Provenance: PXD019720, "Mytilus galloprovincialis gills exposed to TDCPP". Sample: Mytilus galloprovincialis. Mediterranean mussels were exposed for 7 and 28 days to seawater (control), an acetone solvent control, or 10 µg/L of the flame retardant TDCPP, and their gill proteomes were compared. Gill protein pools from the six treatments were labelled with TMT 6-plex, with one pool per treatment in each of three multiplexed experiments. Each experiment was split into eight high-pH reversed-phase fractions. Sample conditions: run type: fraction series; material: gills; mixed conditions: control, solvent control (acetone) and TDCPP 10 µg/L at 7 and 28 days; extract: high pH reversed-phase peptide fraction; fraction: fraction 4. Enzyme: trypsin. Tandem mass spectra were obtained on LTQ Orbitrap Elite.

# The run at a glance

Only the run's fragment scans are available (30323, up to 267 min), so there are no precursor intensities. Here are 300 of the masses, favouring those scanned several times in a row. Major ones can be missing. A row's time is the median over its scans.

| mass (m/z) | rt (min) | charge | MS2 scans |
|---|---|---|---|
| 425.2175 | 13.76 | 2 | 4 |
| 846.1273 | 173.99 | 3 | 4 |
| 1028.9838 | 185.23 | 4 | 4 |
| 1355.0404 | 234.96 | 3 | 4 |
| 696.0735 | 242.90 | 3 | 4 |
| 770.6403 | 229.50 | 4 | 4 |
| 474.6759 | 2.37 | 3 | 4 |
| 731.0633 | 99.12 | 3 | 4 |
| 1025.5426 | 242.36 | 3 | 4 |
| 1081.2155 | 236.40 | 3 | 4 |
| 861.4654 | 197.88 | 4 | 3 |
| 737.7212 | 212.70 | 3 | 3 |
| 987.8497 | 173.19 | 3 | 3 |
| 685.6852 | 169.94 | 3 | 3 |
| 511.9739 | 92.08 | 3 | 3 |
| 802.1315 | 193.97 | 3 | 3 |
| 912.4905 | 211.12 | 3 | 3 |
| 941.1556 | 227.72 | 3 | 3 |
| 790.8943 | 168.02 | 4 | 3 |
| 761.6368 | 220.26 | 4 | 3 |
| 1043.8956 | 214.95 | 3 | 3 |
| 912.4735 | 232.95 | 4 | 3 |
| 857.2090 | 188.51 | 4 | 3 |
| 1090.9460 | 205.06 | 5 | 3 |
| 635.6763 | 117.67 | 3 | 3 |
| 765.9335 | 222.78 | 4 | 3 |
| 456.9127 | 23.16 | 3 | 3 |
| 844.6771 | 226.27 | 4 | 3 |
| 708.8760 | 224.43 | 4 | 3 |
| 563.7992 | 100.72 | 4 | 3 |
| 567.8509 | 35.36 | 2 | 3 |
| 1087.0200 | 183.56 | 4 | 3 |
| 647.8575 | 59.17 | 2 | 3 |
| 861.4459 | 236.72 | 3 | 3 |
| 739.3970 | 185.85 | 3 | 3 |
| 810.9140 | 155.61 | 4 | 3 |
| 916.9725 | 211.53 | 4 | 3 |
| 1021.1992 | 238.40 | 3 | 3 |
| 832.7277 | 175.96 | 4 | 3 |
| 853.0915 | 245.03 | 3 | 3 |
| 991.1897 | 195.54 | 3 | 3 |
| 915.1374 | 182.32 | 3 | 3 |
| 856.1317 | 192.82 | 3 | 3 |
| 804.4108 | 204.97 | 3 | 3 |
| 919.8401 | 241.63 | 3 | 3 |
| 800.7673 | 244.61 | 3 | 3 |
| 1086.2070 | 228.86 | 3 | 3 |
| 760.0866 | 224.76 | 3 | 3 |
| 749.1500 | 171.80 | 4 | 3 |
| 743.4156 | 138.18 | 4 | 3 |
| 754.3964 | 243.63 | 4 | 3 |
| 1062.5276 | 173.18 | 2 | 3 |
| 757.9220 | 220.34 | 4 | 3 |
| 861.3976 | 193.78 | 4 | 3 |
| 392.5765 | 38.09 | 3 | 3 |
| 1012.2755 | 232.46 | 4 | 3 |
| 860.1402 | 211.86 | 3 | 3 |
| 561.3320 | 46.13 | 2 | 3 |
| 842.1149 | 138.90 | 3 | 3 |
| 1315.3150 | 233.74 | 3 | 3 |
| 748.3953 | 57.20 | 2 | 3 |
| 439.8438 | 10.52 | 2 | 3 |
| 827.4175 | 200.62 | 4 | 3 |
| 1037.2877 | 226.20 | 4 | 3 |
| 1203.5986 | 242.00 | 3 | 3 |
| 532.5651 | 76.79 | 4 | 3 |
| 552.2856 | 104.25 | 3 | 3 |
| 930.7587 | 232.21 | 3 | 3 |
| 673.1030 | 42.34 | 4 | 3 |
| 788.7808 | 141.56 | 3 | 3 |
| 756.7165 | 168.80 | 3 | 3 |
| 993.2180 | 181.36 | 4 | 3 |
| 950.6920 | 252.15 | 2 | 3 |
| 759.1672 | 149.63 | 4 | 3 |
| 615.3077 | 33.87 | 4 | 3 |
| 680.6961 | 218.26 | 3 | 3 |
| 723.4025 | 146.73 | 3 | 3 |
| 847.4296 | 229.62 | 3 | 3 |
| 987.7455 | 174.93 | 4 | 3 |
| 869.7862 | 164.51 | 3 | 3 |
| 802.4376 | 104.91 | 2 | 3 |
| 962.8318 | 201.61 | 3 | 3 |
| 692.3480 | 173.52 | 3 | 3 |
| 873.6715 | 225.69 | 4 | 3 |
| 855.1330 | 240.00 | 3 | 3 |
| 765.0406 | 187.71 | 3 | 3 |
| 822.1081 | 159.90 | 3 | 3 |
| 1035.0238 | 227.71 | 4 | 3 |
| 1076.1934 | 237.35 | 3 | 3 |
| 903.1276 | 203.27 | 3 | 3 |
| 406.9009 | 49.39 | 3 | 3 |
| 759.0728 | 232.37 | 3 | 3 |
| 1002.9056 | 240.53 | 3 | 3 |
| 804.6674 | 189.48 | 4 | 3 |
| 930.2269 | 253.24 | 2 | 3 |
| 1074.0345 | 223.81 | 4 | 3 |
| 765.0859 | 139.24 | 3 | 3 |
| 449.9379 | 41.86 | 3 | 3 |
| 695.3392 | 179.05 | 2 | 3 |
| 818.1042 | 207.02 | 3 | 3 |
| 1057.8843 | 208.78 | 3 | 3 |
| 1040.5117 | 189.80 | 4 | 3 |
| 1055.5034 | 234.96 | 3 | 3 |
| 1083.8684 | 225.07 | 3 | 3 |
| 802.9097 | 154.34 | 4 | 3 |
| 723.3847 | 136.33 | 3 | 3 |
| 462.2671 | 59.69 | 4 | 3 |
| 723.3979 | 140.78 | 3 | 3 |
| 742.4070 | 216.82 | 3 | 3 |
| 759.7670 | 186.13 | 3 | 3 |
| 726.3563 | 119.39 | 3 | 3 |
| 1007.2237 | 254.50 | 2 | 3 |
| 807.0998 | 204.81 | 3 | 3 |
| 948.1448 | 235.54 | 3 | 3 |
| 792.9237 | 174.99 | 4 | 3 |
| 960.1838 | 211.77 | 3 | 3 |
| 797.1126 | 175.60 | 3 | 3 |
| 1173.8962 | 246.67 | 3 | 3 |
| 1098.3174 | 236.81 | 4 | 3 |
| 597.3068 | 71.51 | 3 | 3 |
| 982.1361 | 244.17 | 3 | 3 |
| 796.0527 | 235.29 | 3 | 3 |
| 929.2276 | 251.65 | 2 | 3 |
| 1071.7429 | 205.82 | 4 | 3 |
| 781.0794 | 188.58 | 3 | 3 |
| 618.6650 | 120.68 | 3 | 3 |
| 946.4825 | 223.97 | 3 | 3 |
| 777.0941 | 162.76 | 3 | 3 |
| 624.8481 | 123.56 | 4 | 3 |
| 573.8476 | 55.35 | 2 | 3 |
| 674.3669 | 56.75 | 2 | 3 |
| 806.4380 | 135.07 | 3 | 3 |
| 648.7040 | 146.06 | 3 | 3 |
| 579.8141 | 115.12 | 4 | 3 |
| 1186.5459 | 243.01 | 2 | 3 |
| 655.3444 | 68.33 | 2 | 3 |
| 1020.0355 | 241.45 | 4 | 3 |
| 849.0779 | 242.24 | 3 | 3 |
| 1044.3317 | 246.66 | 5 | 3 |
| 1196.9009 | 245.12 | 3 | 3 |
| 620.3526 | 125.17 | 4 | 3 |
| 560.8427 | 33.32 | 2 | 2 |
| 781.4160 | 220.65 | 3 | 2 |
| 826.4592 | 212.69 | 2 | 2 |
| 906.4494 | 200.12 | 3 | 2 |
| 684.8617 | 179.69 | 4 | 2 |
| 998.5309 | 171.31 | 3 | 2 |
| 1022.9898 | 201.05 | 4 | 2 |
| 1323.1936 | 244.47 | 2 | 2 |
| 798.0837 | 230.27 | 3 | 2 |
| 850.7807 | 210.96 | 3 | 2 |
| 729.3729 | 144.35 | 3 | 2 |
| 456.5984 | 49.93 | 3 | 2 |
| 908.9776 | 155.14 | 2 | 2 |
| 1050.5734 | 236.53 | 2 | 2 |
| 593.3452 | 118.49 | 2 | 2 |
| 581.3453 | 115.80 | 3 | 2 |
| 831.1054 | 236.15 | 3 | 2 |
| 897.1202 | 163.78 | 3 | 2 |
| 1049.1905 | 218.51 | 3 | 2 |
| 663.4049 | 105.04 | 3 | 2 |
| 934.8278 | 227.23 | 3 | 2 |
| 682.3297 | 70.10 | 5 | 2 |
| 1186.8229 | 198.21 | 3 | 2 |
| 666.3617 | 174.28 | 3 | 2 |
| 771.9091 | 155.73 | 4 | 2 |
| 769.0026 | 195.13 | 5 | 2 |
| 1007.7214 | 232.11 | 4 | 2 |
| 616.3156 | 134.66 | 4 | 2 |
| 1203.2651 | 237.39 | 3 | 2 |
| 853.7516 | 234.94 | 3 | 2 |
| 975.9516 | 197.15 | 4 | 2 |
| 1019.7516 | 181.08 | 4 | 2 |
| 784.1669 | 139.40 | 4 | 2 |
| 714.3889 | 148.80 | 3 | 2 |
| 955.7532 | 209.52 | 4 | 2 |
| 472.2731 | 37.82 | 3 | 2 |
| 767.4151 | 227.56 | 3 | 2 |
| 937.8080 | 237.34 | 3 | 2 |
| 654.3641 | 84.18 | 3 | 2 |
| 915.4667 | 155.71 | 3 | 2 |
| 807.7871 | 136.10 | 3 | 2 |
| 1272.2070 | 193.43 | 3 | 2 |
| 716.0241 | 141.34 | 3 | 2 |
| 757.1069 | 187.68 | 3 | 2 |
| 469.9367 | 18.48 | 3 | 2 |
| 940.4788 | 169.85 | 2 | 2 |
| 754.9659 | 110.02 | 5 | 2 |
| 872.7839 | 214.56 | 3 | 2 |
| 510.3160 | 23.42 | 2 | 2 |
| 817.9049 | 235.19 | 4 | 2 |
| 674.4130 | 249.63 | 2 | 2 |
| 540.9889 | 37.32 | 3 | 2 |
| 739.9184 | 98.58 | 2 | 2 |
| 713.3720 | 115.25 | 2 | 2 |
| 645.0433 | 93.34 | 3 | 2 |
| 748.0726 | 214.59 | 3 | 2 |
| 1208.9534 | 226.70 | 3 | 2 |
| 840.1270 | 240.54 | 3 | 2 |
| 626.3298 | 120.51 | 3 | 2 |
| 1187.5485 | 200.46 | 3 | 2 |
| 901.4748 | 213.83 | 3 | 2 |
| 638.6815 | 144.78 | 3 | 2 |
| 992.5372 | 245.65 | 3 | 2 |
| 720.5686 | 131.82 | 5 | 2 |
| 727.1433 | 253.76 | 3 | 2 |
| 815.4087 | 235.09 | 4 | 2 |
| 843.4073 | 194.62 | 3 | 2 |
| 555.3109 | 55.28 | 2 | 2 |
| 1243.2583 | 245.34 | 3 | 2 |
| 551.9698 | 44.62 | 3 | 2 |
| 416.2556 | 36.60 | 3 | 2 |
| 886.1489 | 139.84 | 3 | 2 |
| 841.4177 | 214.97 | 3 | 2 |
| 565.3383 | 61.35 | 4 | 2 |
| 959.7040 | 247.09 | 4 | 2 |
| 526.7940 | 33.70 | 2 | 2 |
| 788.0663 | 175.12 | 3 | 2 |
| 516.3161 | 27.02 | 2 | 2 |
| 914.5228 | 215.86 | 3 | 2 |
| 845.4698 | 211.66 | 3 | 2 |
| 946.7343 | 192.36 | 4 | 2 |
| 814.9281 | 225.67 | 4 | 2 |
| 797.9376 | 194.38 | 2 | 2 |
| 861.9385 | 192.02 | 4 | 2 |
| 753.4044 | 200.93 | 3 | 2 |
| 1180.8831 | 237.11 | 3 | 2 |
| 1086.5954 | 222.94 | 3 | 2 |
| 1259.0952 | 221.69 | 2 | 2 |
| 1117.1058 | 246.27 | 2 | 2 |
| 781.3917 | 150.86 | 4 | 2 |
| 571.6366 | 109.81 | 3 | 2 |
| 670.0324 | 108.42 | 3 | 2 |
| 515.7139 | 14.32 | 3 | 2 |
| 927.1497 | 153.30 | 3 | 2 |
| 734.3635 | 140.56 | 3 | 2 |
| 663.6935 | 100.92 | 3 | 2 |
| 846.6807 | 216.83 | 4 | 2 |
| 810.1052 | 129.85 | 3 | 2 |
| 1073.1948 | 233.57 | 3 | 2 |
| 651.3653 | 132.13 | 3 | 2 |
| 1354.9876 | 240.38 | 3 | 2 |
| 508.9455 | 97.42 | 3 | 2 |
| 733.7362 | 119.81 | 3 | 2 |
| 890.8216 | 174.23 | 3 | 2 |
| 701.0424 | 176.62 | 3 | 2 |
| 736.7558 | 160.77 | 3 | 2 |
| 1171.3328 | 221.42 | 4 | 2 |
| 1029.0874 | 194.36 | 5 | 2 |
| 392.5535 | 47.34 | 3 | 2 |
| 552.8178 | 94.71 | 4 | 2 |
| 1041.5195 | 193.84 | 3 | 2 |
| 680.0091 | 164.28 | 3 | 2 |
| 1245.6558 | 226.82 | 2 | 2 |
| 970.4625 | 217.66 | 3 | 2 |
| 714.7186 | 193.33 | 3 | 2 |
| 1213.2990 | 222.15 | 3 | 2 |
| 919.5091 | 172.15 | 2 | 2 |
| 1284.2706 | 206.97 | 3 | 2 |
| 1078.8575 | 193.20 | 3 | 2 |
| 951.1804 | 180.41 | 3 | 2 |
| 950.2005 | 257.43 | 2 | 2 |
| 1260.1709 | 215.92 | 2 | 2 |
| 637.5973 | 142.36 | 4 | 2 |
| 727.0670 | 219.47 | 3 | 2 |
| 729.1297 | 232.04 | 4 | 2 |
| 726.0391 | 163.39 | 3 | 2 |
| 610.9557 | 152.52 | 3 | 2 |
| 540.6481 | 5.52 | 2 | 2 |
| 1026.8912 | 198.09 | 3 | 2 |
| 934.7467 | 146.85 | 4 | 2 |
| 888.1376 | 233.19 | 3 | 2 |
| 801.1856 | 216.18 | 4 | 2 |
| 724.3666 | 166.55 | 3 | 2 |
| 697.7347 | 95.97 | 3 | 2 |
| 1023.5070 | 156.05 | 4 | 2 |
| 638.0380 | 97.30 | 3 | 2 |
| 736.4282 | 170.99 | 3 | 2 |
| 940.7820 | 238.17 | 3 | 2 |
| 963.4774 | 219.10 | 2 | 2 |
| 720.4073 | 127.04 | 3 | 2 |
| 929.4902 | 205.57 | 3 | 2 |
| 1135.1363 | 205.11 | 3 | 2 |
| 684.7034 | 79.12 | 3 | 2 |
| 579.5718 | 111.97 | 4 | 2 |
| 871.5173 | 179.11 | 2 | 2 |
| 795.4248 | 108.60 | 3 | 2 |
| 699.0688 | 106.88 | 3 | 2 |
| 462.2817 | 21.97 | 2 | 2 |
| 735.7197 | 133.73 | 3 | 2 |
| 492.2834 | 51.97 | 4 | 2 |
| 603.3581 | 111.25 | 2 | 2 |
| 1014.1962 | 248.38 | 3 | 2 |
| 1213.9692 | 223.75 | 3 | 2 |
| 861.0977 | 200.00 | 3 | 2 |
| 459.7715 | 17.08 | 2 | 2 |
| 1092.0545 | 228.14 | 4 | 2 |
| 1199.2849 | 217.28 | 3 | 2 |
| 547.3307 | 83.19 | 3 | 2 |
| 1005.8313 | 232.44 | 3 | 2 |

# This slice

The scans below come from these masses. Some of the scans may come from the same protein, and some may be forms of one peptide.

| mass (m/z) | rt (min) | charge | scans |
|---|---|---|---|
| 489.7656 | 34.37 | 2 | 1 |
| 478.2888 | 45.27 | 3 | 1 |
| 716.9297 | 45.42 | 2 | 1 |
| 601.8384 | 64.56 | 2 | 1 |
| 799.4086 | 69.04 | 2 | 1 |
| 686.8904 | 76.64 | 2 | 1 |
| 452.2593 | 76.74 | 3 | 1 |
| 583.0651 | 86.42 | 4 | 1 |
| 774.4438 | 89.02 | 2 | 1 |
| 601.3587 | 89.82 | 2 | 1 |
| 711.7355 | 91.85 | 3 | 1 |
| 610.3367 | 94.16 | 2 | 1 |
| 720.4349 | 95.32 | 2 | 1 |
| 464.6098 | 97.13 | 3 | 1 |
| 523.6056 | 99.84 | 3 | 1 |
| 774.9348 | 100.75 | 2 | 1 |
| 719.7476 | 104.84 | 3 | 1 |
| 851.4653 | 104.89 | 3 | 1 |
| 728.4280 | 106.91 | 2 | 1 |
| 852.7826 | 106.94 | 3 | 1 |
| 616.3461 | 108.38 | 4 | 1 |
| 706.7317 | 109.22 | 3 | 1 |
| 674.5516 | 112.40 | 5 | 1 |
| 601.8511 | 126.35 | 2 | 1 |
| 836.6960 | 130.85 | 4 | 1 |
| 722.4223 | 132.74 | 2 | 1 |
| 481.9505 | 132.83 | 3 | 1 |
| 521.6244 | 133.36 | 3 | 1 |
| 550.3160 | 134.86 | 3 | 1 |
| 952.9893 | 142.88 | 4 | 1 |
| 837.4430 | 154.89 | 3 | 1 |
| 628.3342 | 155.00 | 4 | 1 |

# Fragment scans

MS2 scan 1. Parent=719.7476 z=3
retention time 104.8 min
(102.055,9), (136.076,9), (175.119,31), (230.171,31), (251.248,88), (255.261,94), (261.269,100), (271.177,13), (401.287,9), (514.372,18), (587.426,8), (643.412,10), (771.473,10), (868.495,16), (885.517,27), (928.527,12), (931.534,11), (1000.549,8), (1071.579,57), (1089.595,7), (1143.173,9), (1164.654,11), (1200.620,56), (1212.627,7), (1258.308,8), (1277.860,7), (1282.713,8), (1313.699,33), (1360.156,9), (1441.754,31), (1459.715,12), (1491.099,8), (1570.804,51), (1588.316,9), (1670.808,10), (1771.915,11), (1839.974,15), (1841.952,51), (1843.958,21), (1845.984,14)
Matches:
1. (tmt)-K(tmt)EQLEGENQELIIR: 99%
From: Rootletin (MGAL_10B030738, A0A8B6DTX0)
Peak annotations: {"immonium E": 102.055, "y1": 175.119, "tag ion": 230.171, "y2-NH3": 271.177, "y3": 401.287, "y4": 514.372, "b1": 587.426, "y5": 643.412, "y6": 771.473, "y7-NH3": 868.495, "y7": 885.517, "y9": 1071.579, "y10": 1200.620, "y11": 1313.699, "y12": 1441.754, "y13": 1570.804}

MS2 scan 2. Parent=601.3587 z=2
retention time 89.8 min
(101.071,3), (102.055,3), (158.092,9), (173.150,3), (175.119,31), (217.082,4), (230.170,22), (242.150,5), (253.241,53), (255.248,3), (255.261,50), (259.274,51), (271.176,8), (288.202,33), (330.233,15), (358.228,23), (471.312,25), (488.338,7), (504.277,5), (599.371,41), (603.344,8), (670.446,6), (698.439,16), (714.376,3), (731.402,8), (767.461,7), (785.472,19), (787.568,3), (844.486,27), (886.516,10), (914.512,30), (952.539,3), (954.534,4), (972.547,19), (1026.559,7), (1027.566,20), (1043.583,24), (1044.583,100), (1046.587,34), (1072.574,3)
Matches:
1. (tmt)-QLQVSELR: 99%
From: Rootletin (MGAL_10B030738, A0A8B6DTX0)
Peak annotations: {"immonium Q": 101.071, "immonium E": 102.055, "y1-NH3": 158.092, "y1": 175.119, "int. SE": 217.082, "tag ion": 230.170, "int. LQ": 242.150, "y2-NH3": 271.176, "y2": 288.202, "a1": 330.233, "b1": 358.228, "b2": 471.312, "y4": 504.277, "b3": 599.371, "y5": 603.344, "a4": 670.446, "b4": 698.439, "y6-NH3": 714.376, "y6": 731.402, "b5-H2O": 767.461, "b5": 785.472, "y7": 844.486, "a6": 886.516, "b6": 914.512}

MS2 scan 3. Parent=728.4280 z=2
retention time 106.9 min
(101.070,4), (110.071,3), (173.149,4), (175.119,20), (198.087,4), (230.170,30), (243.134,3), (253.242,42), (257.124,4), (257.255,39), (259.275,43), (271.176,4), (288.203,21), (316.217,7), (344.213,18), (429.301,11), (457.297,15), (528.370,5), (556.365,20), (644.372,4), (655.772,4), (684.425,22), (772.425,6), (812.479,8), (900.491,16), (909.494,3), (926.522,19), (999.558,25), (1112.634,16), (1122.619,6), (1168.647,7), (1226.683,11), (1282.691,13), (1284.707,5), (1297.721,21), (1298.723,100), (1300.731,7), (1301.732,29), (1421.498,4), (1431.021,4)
Matches:
1. (tmt)-NLVQQNIELR: 99%
From: Rootletin (MGAL_10B030738, A0A8B6DTX0)
Peak annotations: {"immonium Q": 101.070, "y1": 175.119, "tag ion": 230.170, "y2-NH3": 271.176, "y2": 288.203, "a1": 316.217, "b1": 344.213, "a2": 429.301, "b2": 457.297, "a3": 528.370, "b3": 556.365, "y5": 644.372, "b4": 684.425, "y6": 772.425, "b5": 812.479, "y7": 900.491, "b6-NH3": 909.494, "b6": 926.522, "y8": 999.558, "y9": 1112.634, "b8": 1168.647}

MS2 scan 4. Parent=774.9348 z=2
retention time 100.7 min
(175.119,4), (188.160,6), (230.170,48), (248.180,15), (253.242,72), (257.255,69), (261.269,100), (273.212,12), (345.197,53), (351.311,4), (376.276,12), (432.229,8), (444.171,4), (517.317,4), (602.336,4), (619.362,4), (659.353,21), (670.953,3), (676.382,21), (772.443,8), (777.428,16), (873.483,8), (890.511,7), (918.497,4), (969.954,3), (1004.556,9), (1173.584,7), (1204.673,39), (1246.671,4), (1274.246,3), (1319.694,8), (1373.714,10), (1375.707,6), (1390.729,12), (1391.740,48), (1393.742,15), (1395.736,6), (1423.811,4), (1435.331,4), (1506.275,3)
Matches:
1. (tmt)-N(deam)SLNLTGNEK(tmt): 99%
From: Rootletin (MGAL_10B030738, A0A8B6DTX0)
Peak annotations: {"tag ion": 230.170, "b1": 345.197, "y1": 376.276, "b2": 432.229, "a3": 517.317, "y3-NH3": 602.336, "y3": 619.362, "b4": 659.353, "y4": 676.382, "b5": 772.443, "y5": 777.428, "b6": 873.483, "y6": 890.511, "y7": 1004.556, "b9": 1173.584, "y9": 1204.673}

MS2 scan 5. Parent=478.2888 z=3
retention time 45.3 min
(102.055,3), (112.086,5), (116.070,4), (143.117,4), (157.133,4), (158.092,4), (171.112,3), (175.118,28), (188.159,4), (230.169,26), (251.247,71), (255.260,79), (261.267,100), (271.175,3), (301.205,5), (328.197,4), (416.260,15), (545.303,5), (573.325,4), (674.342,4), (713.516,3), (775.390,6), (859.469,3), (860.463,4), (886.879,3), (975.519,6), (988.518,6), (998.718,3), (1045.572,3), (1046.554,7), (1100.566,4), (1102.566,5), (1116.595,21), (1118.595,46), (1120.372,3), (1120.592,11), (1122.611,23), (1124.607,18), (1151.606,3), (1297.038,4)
Matches:
1. (tmt)-AK(tmt)TEEAGLR: 90%
From: Rootletin (MGAL_10B030738, A0A8B6DTX0)
Peak annotations: {"immonium E": 102.055, "immonium R-NH3": 112.086, "y1-NH3": 158.092, "y1": 175.118, "tag ion": 230.169, "y2-NH3": 271.175, "b1": 301.205, "y3-NH3": 328.197, "y4": 416.260, "y5": 545.303, "b7 2+": 573.325, "y6": 674.342, "y7": 775.390}

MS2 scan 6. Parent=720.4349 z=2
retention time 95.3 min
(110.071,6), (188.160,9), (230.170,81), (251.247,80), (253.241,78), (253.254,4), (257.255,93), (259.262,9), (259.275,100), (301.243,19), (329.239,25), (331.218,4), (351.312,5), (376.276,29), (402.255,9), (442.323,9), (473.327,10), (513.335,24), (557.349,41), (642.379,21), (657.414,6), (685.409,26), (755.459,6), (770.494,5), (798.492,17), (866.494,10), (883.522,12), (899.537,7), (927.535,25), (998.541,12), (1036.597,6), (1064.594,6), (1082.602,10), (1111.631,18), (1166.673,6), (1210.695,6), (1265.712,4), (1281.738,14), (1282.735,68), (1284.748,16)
Matches:
1. (tmt)-VIDQLEHK(tmt): 99%
From: Rootletin (MGAL_10B030738, A0A8B6DTX0)
Peak annotations: {"immonium H": 110.071, "tag ion": 230.170, "a1": 301.243, "b1": 329.239, "y1": 376.276, "b2": 442.323, "y2": 513.335, "b3": 557.349, "y3": 642.379, "a4": 657.414, "b4": 685.409, "y4": 755.459, "a5": 770.494, "b5": 798.492, "y5-NH3": 866.494, "y5": 883.522, "a6": 899.537, "b6": 927.535, "y6": 998.541, "a7": 1036.597, "b7": 1064.594, "y7": 1111.631}

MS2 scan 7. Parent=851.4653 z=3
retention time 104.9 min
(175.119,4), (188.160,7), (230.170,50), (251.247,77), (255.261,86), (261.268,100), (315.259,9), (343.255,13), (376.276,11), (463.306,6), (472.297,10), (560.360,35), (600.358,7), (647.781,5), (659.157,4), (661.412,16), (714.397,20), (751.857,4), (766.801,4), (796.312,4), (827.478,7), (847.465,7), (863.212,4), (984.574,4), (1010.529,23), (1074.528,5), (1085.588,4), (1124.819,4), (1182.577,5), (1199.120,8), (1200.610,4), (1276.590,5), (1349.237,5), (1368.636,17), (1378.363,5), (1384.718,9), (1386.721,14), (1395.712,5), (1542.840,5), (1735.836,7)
Matches:
1. (tmt)-LEQNLK(tmt)GEGDYGETPSK(tmt): 99%
From: Rootletin (MGAL_10B030738, A0A8B6DTX0)
Peak annotations: {"tag ion": 230.170, "a1": 315.259, "b1": 343.255, "y1": 376.276, "y2": 463.306, "b2": 472.297, "y3": 560.360, "b3": 600.358, "y4": 661.412, "b4": 714.397, "b5": 827.478, "y6": 847.465, "y7": 1010.529, "y9": 1182.577, "y11": 1368.636, "b10": 1542.840}

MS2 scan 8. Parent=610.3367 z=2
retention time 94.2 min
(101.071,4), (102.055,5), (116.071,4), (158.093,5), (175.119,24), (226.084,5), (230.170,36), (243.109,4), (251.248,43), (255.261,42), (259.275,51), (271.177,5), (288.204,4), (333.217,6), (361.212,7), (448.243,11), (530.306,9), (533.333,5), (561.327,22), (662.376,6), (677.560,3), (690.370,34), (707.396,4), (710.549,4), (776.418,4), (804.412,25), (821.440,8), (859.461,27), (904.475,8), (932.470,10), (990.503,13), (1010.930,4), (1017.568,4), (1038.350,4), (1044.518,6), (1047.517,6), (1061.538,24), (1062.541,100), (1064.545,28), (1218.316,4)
Matches:
1. (tmt)-MSLENQLR: 95%
From: Rootletin (MGAL_10B030738, A0A8B6DTX0)
Peak annotations: {"immonium Q": 101.071, "immonium E": 102.055, "y1-NH3": 158.093, "y1": 175.119, "tag ion": 230.170, "y2-NH3": 271.177, "y2": 288.204, "a1": 333.217, "b1": 361.212, "b2": 448.243, "y4": 530.306, "a3": 533.333, "b3": 561.327, "a4": 662.376, "b4": 690.370, "a5": 776.418, "b5": 804.412, "y7": 859.461, "a6": 904.475, "b6": 932.470}

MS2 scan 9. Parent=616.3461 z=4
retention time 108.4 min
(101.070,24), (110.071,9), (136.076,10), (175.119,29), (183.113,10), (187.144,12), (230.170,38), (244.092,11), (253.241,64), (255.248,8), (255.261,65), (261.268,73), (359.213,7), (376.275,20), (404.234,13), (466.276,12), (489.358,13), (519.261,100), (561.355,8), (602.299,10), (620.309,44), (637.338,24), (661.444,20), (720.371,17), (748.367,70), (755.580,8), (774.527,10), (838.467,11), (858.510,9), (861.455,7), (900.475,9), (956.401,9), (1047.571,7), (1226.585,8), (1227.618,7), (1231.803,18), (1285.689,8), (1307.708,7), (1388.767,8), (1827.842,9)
Matches:
1. (tmt)-SSDTQLSVLLDREK(tmt)QER: 99%
From: Rootletin (MGAL_10B030738, A0A8B6DTX0)
Peak annotations: {"immonium Q": 101.070, "y1": 175.119, "tag ion": 230.170, "b2": 404.234, "b3": 519.261, "b4-H2O": 602.299, "b4": 620.309, "a5": 720.371, "b5": 748.367, "b6": 861.455}

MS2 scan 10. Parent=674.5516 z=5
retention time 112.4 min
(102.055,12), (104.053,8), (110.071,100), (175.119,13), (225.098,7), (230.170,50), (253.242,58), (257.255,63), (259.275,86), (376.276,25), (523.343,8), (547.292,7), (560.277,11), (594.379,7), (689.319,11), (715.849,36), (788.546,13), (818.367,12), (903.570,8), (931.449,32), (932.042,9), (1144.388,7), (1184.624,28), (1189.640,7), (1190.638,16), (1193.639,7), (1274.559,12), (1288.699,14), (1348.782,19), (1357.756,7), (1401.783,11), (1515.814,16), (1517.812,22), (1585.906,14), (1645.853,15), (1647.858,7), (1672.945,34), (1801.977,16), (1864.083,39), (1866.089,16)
Matches:
1. (tmt)-LRQEAENNMDHESALIK(tmt)LEEEQQR: 99%
From: Rootletin (MGAL_10B030738, A0A8B6DTX0)
Peak annotations: {"immonium E": 102.055, "immonium M": 104.053, "immonium H": 110.071, "y1": 175.119, "tag ion": 230.170, "y4": 560.277, "y5": 689.319, "b10 2+": 715.849, "y6": 818.367, "y7": 931.449, "b8": 1184.624, "y8": 1288.699, "y9": 1401.783, "y11": 1585.906, "y12": 1672.945, "y13": 1801.977}

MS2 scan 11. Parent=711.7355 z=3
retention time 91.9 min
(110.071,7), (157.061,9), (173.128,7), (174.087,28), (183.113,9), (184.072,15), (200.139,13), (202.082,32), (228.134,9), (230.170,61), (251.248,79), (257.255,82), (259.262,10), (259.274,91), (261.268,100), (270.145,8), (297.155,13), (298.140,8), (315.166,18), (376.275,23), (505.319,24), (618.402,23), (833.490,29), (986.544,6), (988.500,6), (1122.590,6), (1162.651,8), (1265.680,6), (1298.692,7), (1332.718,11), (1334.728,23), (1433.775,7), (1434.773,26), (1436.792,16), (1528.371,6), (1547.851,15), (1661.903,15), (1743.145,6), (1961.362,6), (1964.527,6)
Matches:
1. NSLNLTGNEK(tmt)SQLEK(tmt): 90%
From: Rootletin (MGAL_10B030738, A0A8B6DTX0)
Peak annotations: {"a2": 174.087, "b2-H2O": 184.072, "b2": 202.082, "tag ion": 230.170, "b3-H2O": 297.155, "b3-NH3": 298.140, "b3": 315.166, "y1": 376.275, "y2": 505.319, "y3": 618.402, "y5": 833.490}

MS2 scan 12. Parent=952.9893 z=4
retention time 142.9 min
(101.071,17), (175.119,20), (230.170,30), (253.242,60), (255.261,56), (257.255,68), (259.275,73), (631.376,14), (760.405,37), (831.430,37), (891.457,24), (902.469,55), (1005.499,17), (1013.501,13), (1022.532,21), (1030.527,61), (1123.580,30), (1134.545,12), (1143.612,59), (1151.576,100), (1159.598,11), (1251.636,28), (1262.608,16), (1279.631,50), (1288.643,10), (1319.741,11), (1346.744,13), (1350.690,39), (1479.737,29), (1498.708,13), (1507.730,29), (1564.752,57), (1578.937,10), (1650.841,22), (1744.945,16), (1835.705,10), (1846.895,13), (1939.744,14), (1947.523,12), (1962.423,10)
Matches:
1. (tmt)-VRYEMNEQVEGLQMENEK(tmt)LQAANTELQR: 90%
From: Rootletin (MGAL_10B030738, A0A8B6DTX0)
Peak annotations: {"immonium Q": 101.071, "y1": 175.119, "tag ion": 230.170, "b3-NH3": 631.376, "y7": 831.430, "b5-NH3": 891.457, "y8": 902.469, "b6-NH3": 1005.499, "y9-NH3": 1013.501, "b6": 1022.532, "y9": 1030.527, "a7": 1123.580, "b7-NH3": 1134.545, "y10": 1143.612, "b7": 1151.576, "a8": 1251.636, "b8-NH3": 1262.608, "b8": 1279.631, "a10": 1479.737, "b10": 1507.730, "b11": 1564.752}

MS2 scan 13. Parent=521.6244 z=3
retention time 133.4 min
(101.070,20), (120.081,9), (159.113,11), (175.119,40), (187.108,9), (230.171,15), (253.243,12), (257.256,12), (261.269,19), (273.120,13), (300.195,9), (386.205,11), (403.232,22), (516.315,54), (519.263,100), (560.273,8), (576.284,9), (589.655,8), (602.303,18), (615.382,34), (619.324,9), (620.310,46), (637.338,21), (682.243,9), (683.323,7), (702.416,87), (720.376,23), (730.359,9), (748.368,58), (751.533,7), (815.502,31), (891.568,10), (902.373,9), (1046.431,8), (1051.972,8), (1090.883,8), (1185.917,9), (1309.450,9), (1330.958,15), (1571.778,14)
Against scan 9, the neutral mass is about 899.50 Da lighter. Shared peaks include that scan's b3, b4, b5 and y1.
Matches:
1. (tmt)-SSDTQLSVLLDR: 99%
From: Rootletin (MGAL_10B030738, A0A8B6DTX0)
Peak annotations: {"immonium Q": 101.070, "int. SV-CO": 159.113, "y1": 175.119, "int. SV": 187.108, "tag ion": 230.171, "y2-NH3": 273.120, "int. LSV": 300.195, "y3-NH3": 386.205, "y3": 403.232, "y4": 516.315, "b3": 519.263, "b4-H2O": 602.303, "y5": 615.382, "b4": 620.310, "y6": 702.416, "a5": 720.376, "b5-H2O": 730.359, "b5": 748.368, "y7": 815.502}

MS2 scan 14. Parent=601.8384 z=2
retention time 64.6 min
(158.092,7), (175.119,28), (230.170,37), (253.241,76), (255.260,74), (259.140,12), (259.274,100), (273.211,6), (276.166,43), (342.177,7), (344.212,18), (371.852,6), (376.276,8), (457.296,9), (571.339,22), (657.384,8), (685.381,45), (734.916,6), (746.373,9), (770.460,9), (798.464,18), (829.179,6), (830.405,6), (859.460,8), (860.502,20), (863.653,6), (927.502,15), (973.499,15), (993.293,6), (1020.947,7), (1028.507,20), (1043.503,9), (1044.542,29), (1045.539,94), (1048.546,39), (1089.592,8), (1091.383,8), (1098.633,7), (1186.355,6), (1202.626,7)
Matches:
1. (tmt)-NINNLETR: 99%
From: Rootletin (MGAL_10B030738, A0A8B6DTX0)
Peak annotations: {"y1-NH3": 158.092, "y1": 175.119, "tag ion": 230.170, "y2-NH3": 259.140, "y2": 276.166, "int. INN": 342.177, "b1": 344.212, "b2": 457.296, "b3": 571.339, "a4": 657.384, "b4": 685.381, "y6": 746.373, "b5": 798.464, "y7": 859.460, "b6": 927.502}

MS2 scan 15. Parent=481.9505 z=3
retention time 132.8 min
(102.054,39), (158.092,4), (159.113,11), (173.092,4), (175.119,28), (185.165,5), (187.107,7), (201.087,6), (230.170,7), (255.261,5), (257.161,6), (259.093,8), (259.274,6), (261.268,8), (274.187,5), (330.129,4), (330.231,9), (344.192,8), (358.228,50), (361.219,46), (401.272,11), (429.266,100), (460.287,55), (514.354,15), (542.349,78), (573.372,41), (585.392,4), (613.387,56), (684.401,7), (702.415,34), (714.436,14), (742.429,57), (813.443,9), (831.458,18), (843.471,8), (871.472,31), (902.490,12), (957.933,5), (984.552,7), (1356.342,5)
Matches:
1. (tmt)-QALAEELVSVR: 99%
From: Rootletin (MGAL_10B030738, A0A8B6DTX0)
Peak annotations: {"immonium E": 102.054, "y1-NH3": 158.092, "int. VS-CO": 159.113, "int. AE-CO": 173.092, "y1": 175.119, "int. VS": 187.107, "int. AE": 201.087, "tag ion": 230.170, "y2-NH3": 257.161, "int. EE": 259.093, "y2": 274.187, "int. AEE": 330.129, "a1": 330.231, "y3-NH3": 344.192, "b1": 358.228, "y3": 361.219, "a2": 401.272, "b2": 429.266, "y4": 460.287, "a3": 514.354, "b3": 542.349, "y5": 573.372, "a4": 585.392, "b4": 613.387, "y6-H2O": 684.401, "y6": 702.415, "a5": 714.436, "b5": 742.429, "y7-H2O": 813.443, "y7": 831.458, "b6": 871.472, "y8": 902.490, "b7": 984.552}

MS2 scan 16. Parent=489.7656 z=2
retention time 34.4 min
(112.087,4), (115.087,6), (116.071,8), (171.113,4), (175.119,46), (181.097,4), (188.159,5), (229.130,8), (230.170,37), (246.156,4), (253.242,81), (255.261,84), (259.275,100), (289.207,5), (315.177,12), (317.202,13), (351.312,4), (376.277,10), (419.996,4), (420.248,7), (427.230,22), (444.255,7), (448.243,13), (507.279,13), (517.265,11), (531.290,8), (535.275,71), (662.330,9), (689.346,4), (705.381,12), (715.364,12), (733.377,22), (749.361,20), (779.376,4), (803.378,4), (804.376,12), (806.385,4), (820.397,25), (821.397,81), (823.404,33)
Matches:
1. (tmt)-SMSPTAR: 98%
From: Rootletin (MGAL_10B030738, A0A8B6DTX0)
Peak annotations: {"immonium R-NH3": 112.087, "y1": 175.119, "y2-NH3": 229.130, "tag ion": 230.170, "y2": 246.156, "a1": 289.207, "b1": 317.202, "a2": 420.248, "y4-NH3": 427.230, "y4": 444.255, "b2": 448.243, "a3": 507.279, "b3-H2O": 517.265, "y5": 531.290, "b3": 535.275, "y6": 662.330, "a5": 705.381, "b5-H2O": 715.364, "b5": 733.377}

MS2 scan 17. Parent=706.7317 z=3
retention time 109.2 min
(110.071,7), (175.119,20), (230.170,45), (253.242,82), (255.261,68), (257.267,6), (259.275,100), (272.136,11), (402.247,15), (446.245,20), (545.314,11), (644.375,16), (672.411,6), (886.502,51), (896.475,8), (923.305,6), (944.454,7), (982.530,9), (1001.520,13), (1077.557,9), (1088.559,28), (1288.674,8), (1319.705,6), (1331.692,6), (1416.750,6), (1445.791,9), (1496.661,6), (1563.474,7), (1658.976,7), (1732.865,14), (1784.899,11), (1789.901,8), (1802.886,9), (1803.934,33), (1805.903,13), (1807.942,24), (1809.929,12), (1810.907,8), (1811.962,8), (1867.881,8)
Matches:
1. (tmt)-SEVQK(tmt)SDLELEINR: 99%
From: Rootletin (MGAL_10B030738, A0A8B6DTX0)
Peak annotations: {"y1": 175.119, "tag ion": 230.170, "y2-NH3": 272.136, "y3": 402.247, "b2": 446.245, "b3": 545.314, "y5": 644.375, "y7": 886.502, "y8": 1001.520, "y9": 1088.559}

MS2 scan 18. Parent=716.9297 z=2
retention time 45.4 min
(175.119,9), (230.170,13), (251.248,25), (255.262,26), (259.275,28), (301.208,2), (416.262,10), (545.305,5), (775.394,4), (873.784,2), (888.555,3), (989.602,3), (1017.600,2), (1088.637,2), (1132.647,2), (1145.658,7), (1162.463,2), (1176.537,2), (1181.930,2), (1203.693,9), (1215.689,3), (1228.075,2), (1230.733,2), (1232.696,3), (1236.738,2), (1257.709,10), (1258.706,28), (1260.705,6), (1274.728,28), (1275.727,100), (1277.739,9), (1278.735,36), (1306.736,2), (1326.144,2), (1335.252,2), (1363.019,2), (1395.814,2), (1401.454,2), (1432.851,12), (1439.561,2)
Same neutral mass as scan 5, at another charge and at about the same time. The peaks in common include that scan's b1, y1, y4, y5 and y7.
Matches:
1. (tmt)-AK(tmt)TEEAGLR: 90%
From: Rootletin (MGAL_10B030738, A0A8B6DTX0)
Peak annotations: {"y1": 175.119, "tag ion": 230.170, "b1": 301.208, "y4": 416.262, "y5": 545.305, "y7": 775.394, "b4": 888.555, "a5": 989.602, "b5": 1017.600, "b6": 1088.637, "y8": 1132.647, "b7": 1145.658, "parent": 1432.851}

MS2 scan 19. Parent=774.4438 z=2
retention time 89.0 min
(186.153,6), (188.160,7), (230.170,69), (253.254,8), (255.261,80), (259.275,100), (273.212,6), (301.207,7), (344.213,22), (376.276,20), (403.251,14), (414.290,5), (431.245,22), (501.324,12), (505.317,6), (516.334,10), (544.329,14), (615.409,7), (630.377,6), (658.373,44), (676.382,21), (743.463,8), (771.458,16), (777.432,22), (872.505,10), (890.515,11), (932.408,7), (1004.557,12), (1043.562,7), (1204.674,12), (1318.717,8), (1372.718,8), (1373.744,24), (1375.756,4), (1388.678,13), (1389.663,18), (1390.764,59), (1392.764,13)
Against scan 4, the neutral mass is about 0.98 Da lighter. Shared peaks include that scan's y1, y4, y5, y6, y7 and y9. Moved by the same mass: that scan's b1 to 344.213, b2 to 431.245, b4 to 658.373, b5 to 771.458, b6 to 872.505.
Matches:
1. (tmt)-NSLNLTGNEK(tmt): 99%
From: Rootletin (MGAL_10B030738, A0A8B6DTX0)
Peak annotations: {"tag ion": 230.170, "b1": 344.213, "y1": 376.276, "a2": 403.251, "b2": 431.245, "y2": 505.317, "a3": 516.334, "b3": 544.329, "a4": 630.377, "b4": 658.373, "y4": 676.382, "a5": 743.463, "b5": 771.458, "y5": 777.432, "b6": 872.505, "y6": 890.515, "y7": 1004.557, "b8": 1043.562, "y9": 1204.674}

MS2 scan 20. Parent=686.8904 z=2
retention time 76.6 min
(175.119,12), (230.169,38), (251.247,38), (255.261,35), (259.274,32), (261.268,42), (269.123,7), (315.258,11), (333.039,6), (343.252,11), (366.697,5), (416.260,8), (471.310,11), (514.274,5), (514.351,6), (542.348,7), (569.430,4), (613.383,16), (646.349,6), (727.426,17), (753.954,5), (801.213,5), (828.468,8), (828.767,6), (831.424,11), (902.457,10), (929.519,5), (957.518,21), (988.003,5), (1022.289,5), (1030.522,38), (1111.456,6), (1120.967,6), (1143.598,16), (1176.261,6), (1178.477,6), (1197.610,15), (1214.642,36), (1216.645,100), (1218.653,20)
Compared with scan 12, this peptide measures about 2436.16 Da lighter. The peaks in common include scan 12's y1, y7, y8 and y9.
Matches:
1. (tmt)-LQAANTELQR: 99%
From: Rootletin (MGAL_10B030738, A0A8B6DTX0)
Peak annotations: {"y1": 175.119, "tag ion": 230.169, "a1": 315.258, "b1": 343.252, "y3": 416.260, "b2": 471.310, "a3": 514.351, "b3": 542.348, "b4": 613.383, "y5": 646.349, "b5": 727.426, "b6": 828.468, "y7": 831.424, "y8": 902.457, "a7": 929.519, "b7": 957.518, "y9": 1030.522}

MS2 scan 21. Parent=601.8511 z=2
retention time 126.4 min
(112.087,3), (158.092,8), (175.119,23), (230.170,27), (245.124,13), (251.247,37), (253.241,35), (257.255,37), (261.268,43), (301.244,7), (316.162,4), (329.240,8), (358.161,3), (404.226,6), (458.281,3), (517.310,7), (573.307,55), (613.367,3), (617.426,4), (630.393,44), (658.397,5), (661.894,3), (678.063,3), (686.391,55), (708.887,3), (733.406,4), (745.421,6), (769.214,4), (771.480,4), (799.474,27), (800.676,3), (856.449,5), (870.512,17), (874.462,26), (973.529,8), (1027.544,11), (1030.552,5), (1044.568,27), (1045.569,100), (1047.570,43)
Matches:
1. (tmt)-VEDLLAASR: 99%
From: Rootletin (MGAL_10B030738, A0A8B6DTX0)
Peak annotations: {"immonium R-NH3": 112.087, "y1-NH3": 158.092, "y1": 175.119, "tag ion": 230.170, "y2-NH3": 245.124, "a1": 301.244, "y3-NH3": 316.162, "b1": 329.240, "int. EDL": 358.161, "y4": 404.226, "b2": 458.281, "y5": 517.310, "b3": 573.307, "y6-NH3": 613.367, "y6": 630.393, "a4": 658.397, "b4": 686.391, "y7": 745.421, "a5": 771.480, "b5": 799.474, "y8-H2O": 856.449, "b6": 870.512, "y8": 874.462}

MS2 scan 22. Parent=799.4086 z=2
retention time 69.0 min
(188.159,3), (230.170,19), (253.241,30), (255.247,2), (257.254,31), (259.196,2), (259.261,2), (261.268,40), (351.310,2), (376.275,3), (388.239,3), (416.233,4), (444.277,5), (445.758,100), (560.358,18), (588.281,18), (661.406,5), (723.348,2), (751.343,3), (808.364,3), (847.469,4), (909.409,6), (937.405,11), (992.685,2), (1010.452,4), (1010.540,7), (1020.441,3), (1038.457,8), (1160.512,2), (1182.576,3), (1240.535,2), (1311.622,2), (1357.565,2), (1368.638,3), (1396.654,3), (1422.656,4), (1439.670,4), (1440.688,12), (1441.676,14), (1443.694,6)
Against scan 7, this peptide measures about 954.57 Da lighter. Recurring here: scan 7's y1, y3, y4, y6, y7 and y9. Shifted by that mass: scan 7's b10 to 588.281 (b4 here).
Matches:
1. (tmt)-GEGDYGETPSK(tmt): 99%
From: Rootletin (MGAL_10B030738, A0A8B6DTX0)
Peak annotations: {"tag ion": 230.170, "a1": 259.196, "y1": 376.275, "a2": 388.239, "b2": 416.233, "y3": 560.358, "b4": 588.281, "y4": 661.406, "a5": 723.348, "b5": 751.343, "b6": 808.364, "y6": 847.469, "a7": 909.409, "b7": 937.405, "a8": 1010.452, "y7": 1010.540, "b8-H2O": 1020.441, "b8": 1038.457, "y9": 1182.576, "y10": 1311.622}

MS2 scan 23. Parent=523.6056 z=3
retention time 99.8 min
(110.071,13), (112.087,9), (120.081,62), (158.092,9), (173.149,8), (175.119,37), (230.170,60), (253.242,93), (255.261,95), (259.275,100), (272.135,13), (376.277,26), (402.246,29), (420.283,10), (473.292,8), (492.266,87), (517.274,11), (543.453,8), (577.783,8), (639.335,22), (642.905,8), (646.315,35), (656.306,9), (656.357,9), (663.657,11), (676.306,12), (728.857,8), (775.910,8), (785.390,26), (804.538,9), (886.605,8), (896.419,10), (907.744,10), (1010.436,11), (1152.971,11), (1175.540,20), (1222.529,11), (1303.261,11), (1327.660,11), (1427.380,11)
Matches:
1. (tmt)-FDFQREDLNR: 99%
From: Rootletin (MGAL_10B030738, A0A8B6DTX0)
Peak annotations: {"immonium R-NH3": 112.087, "immonium F": 120.081, "y1-NH3": 158.092, "y1": 175.119, "tag ion": 230.170, "y2-NH3": 272.135, "y3": 402.246, "b2": 492.266, "y4": 517.274, "b3": 639.335, "y5": 646.315, "y6-NH3": 785.390, "y9-NH3": 1175.540}

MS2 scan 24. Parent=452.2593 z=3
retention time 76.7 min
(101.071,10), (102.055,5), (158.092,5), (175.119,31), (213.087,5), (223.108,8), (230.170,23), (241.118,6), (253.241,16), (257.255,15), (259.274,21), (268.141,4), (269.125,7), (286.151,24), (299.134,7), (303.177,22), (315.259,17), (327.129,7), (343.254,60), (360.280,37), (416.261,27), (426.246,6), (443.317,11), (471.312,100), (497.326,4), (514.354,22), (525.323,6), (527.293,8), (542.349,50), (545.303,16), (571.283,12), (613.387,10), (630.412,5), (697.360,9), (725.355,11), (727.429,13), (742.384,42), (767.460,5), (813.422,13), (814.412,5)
Against scan 20, the neutral mass is about 18.01 Da lighter. The peaks in common include that scan's b1, b2, b3, b4, b5, y1 and y3. Moved by the same mass: that scan's y7 to 813.422.
Matches:
1. (tmt)-LQAANT(-h2o)ELQR: 90%
From: Rootletin (MGAL_10B030738, A0A8B6DTX0)
Peak annotations: {"immonium Q": 101.071, "immonium E": 102.055, "y1-NH3": 158.092, "y1": 175.119, "int. T(-h2o)E": 213.087, "tag ion": 230.170, "int. ANT(-h2o)": 269.125, "y2-NH3": 286.151, "y2": 303.177, "a1": 315.259, "int. NT(-h2o)E": 327.129, "b1": 343.254, "y3": 416.261, "a2": 443.317, "b2": 471.312, "a3": 514.354, "b3-NH3": 525.323, "y4-H2O": 527.293, "b3": 542.349, "y4": 545.303, "b4": 613.387, "y6-NH3": 725.355, "b5": 727.429, "y6": 742.384, "y7": 813.422}

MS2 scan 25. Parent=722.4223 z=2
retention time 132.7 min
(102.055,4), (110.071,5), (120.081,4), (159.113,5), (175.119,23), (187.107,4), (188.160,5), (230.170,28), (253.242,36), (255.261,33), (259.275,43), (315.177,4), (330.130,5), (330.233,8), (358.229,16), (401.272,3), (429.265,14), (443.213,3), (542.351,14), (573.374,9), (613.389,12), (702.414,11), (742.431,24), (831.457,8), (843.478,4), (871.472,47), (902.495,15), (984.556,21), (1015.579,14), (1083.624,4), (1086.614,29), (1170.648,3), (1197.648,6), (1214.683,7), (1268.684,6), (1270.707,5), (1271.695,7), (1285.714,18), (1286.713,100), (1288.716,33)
The same neutral mass as scan 15, at another charge and at about the same time. Recurring here: scan 15's b5, b6, b7, y1, y5, y6, y7 and y8.
Matches:
1. (tmt)-QALAEELVSVR: 99%
From: Rootletin (MGAL_10B030738, A0A8B6DTX0)
Peak annotations: {"immonium E": 102.055, "int. VS-CO": 159.113, "y1": 175.119, "int. VS": 187.107, "tag ion": 230.170, "int. AEE": 330.130, "a1": 330.233, "b1": 358.229, "a2": 401.272, "b2": 429.265, "int. LAEE": 443.213, "b3": 542.351, "y5": 573.374, "b4": 613.389, "y6": 702.414, "b5": 742.431, "y7": 831.457, "a6": 843.478, "b6": 871.472, "y8": 902.495, "b7": 984.556, "y9": 1015.579, "b8": 1083.624, "y10": 1086.614, "b9": 1170.648}

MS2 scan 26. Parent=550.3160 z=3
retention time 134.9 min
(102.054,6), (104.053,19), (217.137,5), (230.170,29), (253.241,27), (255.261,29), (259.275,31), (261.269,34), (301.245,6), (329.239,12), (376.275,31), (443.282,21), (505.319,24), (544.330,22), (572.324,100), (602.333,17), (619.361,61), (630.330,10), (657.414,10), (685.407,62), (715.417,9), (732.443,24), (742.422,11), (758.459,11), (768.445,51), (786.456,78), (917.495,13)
Matches:
1. (tmt)-VNELTMLNEK(tmt): 99%
From: Rootletin (MGAL_10B030738, A0A8B6DTX0)
Peak annotations: {"immonium E": 102.054, "immonium M": 104.053, "tag ion": 230.170, "a1": 301.245, "b1": 329.239, "y1": 376.275, "b2": 443.282, "y2": 505.319, "a3": 544.330, "b3": 572.324, "y3-NH3": 602.333, "y3": 619.361, "a4": 657.414, "b4": 685.407, "y4-NH3": 715.417, "y4": 732.443, "a5": 758.459, "b5-H2O": 768.445, "b5": 786.456, "b6": 917.495}

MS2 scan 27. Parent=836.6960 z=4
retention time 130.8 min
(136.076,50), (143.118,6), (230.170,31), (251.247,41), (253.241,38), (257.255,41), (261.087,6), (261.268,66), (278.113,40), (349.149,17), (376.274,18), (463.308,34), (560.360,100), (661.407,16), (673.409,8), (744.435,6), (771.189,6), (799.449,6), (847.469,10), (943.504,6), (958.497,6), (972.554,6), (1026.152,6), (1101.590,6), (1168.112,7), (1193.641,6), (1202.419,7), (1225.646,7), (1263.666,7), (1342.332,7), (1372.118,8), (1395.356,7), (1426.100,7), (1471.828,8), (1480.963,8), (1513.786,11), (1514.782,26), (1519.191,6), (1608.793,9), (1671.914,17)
Compared with scan 7, the neutral mass is about 791.38 Da heavier. Recurring here: scan 7's y1, y2, y3, y4 and y6. Moved by the same mass: that scan's b2 to 1263.666 (b9 here).
Matches:
1. YNALSDK(tmt)LEQNLK(tmt)GEGDYGETPSK(tmt): 90%
From: Rootletin (MGAL_10B030738, A0A8B6DTX0)
Peak annotations: {"immonium Y": 136.076, "tag ion": 230.170, "b2-NH3": 261.087, "b2": 278.113, "b3": 349.149, "y1": 376.274, "y2": 463.308, "y3": 560.360, "y4": 661.407, "int. LSDK(tmt)": 673.409, "y6": 847.469, "b16-NH3 2+": 1101.590, "b9": 1263.666}

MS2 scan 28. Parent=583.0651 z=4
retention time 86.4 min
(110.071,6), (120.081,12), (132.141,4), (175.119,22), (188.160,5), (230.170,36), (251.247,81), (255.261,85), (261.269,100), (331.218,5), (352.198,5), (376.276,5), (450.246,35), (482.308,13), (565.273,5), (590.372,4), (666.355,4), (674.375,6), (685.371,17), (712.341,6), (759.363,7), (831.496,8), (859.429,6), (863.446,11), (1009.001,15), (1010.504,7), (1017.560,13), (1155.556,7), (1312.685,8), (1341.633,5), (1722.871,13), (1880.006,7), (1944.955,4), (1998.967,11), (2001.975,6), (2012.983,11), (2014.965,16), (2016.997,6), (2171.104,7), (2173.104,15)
Matches:
1. (tmt)-EK(tmt)DADNEK(tmt)FDFQR: 99%
From: Rootletin (MGAL_10B030738, A0A8B6DTX0)
Peak annotations: {"immonium F": 120.081, "y1": 175.119, "tag ion": 230.170, "a1": 331.218, "y3": 450.246, "y4": 565.273, "y5": 712.341, "b3": 831.496, "b5": 1017.560, "y8": 1312.685, "b10": 1880.006}

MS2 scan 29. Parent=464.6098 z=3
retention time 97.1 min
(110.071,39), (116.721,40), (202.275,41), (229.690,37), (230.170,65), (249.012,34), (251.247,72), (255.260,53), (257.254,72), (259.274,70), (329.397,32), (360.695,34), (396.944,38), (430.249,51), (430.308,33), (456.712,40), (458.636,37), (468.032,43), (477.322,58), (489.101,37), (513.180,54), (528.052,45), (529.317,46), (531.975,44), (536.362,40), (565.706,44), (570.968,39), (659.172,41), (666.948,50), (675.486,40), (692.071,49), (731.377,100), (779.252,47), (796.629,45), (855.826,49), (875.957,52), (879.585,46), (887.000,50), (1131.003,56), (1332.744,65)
Matches:
1. (tmt)-AEVSDALTK(tmt): 90%
From: Rootletin (MGAL_10B030738, A0A8B6DTX0)
Peak annotations: {"tag ion": 230.170, "b2": 430.249, "y2": 477.322, "b3": 529.317, "b5": 731.377}

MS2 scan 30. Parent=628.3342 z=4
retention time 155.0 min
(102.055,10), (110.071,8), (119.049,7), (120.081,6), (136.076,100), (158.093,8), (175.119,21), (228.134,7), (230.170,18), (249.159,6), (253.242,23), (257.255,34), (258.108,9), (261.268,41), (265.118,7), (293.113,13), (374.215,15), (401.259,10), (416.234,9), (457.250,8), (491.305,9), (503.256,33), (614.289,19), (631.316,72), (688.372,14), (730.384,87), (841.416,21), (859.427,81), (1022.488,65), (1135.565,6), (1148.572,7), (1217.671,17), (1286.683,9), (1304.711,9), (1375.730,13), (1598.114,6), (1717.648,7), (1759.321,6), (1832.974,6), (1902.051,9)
Matches:
1. (tmt)-ADK(tmt)DSLESALYEVQEQAR: 99%
From: Rootletin (MGAL_10B030738, A0A8B6DTX0)
Peak annotations: {"immonium E": 102.055, "immonium Y": 136.076, "y1-NH3": 158.093, "y1": 175.119, "int. VQ": 228.134, "tag ion": 230.170, "int. QE": 258.108, "int. YE-CO": 265.118, "int. YE": 293.113, "y3": 374.215, "b2": 416.234, "y4": 503.256, "y5-NH3": 614.289, "y5": 631.316, "b9 2+": 688.372, "y6": 730.384, "y7-H2O": 841.416, "y7": 859.427, "y8": 1022.488, "y9": 1135.565, "b7": 1217.671, "b8": 1304.711}

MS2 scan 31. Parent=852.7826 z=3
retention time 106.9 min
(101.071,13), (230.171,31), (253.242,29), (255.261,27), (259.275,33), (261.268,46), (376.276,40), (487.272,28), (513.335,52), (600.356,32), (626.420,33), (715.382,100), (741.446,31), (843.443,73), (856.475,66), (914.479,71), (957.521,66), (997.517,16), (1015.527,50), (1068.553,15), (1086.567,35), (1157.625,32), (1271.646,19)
Matches:
1. (tmt)-EQLDQATAANQSLTN(deam)DIHK(tmt): 99%
From: Rootletin (MGAL_10B030738, A0A8B6DTX0)
Peak annotations: {"immonium Q": 101.071, "tag ion": 230.171, "y1": 376.276, "b2": 487.272, "y2": 513.335, "b3": 600.356, "y3": 626.420, "b4": 715.382, "y4": 741.446, "b5": 843.443, "y5": 856.475, "b6": 914.479, "y6": 957.521, "b7-H2O": 997.517, "b7": 1015.527, "b8-H2O": 1068.553, "b8": 1086.567, "b10": 1271.646}

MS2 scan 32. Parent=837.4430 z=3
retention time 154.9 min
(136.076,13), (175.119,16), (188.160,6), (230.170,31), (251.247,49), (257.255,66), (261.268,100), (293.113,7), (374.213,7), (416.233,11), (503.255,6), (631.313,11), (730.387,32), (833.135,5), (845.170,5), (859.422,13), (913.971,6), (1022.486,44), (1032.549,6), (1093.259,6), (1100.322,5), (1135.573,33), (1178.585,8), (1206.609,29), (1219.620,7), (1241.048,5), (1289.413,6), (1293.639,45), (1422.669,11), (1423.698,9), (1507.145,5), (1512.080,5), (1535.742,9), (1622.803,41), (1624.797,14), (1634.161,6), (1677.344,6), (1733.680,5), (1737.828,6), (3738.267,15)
The same neutral mass as scan 30, in a different charge state and at about the same time. The peaks in common include scan 30's y1, y3, y4, y5, y6, y7, y8 and y9.
Matches:
1. (tmt)-ADK(tmt)DSLESALYEVQEQAR: 99%
From: Rootletin (MGAL_10B030738, A0A8B6DTX0)
Peak annotations: {"immonium Y": 136.076, "y1": 175.119, "tag ion": 230.170, "int. YE": 293.113, "y3": 374.213, "b2": 416.233, "y4": 503.255, "y5": 631.313, "y6": 730.387, "y7": 859.422, "y8": 1022.486, "y9": 1135.573, "y10": 1206.609, "y11": 1293.639, "y12": 1422.669, "y14": 1622.803, "y15": 1737.828}

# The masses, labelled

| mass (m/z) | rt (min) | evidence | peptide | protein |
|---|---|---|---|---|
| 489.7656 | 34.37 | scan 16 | (tmt)-SMSPTAR | Rootletin (A0A8B6DTX0) |
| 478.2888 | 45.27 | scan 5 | (tmt)-AK(tmt)TEEAGLR | Rootletin (A0A8B6DTX0) |
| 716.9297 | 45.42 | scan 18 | (tmt)-AK(tmt)TEEAGLR | Rootletin (A0A8B6DTX0) |
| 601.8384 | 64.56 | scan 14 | (tmt)-NINNLETR | Rootletin (A0A8B6DTX0) |
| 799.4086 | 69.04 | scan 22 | (tmt)-GEGDYGETPSK(tmt) | Rootletin (A0A8B6DTX0) |
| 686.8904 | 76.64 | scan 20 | (tmt)-LQAANTELQR | Rootletin (A0A8B6DTX0) |
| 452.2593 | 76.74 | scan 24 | (tmt)-LQAANT(-h2o)ELQR | Rootletin (A0A8B6DTX0) |
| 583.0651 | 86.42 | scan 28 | (tmt)-EK(tmt)DADNEK(tmt)FDFQR | Rootletin (A0A8B6DTX0) |
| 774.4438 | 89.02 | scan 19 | (tmt)-NSLNLTGNEK(tmt) | Rootletin (A0A8B6DTX0) |
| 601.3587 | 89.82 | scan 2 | (tmt)-QLQVSELR | Rootletin (A0A8B6DTX0) |
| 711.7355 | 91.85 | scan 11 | NSLNLTGNEK(tmt)SQLEK(tmt) | Rootletin (A0A8B6DTX0) |
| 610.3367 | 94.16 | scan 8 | (tmt)-MSLENQLR | Rootletin (A0A8B6DTX0) |
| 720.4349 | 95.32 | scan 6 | (tmt)-VIDQLEHK(tmt) | Rootletin (A0A8B6DTX0) |
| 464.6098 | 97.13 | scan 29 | (tmt)-AEVSDALTK(tmt) | Rootletin (A0A8B6DTX0) |
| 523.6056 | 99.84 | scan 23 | (tmt)-FDFQREDLNR | Rootletin (A0A8B6DTX0) |
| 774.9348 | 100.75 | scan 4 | (tmt)-N(deam)SLNLTGNEK(tmt) | Rootletin (A0A8B6DTX0) |
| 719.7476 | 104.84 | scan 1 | (tmt)-K(tmt)EQLEGENQELIIR | Rootletin (A0A8B6DTX0) |
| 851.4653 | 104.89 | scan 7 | (tmt)-LEQNLK(tmt)GEGDYGETPSK(tmt) | Rootletin (A0A8B6DTX0) |
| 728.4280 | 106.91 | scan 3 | (tmt)-NLVQQNIELR | Rootletin (A0A8B6DTX0) |
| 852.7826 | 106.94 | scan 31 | (tmt)-EQLDQATAANQSLTN(deam)DIHK(tmt) | Rootletin (A0A8B6DTX0) |
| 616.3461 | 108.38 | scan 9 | (tmt)-SSDTQLSVLLDREK(tmt)QER | Rootletin (A0A8B6DTX0) |
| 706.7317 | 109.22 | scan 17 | (tmt)-SEVQK(tmt)SDLELEINR | Rootletin (A0A8B6DTX0) |
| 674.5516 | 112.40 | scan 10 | (tmt)-LRQEAENNMDHESALIK(tmt)LEEEQQR | Rootletin (A0A8B6DTX0) |
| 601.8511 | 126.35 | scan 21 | (tmt)-VEDLLAASR | Rootletin (A0A8B6DTX0) |
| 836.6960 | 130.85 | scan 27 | YNALSDK(tmt)LEQNLK(tmt)GEGDYGETPSK(tmt) | Rootletin (A0A8B6DTX0) |
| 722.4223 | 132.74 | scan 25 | (tmt)-QALAEELVSVR | Rootletin (A0A8B6DTX0) |
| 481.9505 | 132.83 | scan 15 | (tmt)-QALAEELVSVR | Rootletin (A0A8B6DTX0) |
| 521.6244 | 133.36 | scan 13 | (tmt)-SSDTQLSVLLDR | Rootletin (A0A8B6DTX0) |
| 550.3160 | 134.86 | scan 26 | (tmt)-VNELTMLNEK(tmt) | Rootletin (A0A8B6DTX0) |
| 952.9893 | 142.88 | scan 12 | (tmt)-VRYEMNEQVEGLQMENEK(tmt)LQAANTELQR | Rootletin (A0A8B6DTX0) |
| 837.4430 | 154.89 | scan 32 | (tmt)-ADK(tmt)DSLESALYEVQEQAR | Rootletin (A0A8B6DTX0) |
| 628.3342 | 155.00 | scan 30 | (tmt)-ADK(tmt)DSLESALYEVQEQAR | Rootletin (A0A8B6DTX0) |

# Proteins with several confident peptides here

- Scans 1, 2, 3, 4, 5, 6, 7, 8, 9, 10, 11, 12, 13, 14, 15, 16, 17, 18, 19, 20, 21, 22, 23, 24, 25, 26, 27, 28, 29, 30, 31 and 32: 27 peptides of Rootletin (MGAL_10B030738, A0A8B6DTX0). These scans cover residues 118-126, 136-169, 243-266, 279-297, 386-410, 434-443, 461-468, 527-533, 571-578, 635-677, 706-713, 743-774, 883-893, 943-960, 966-979 and 993-1010 of its 1630 residues.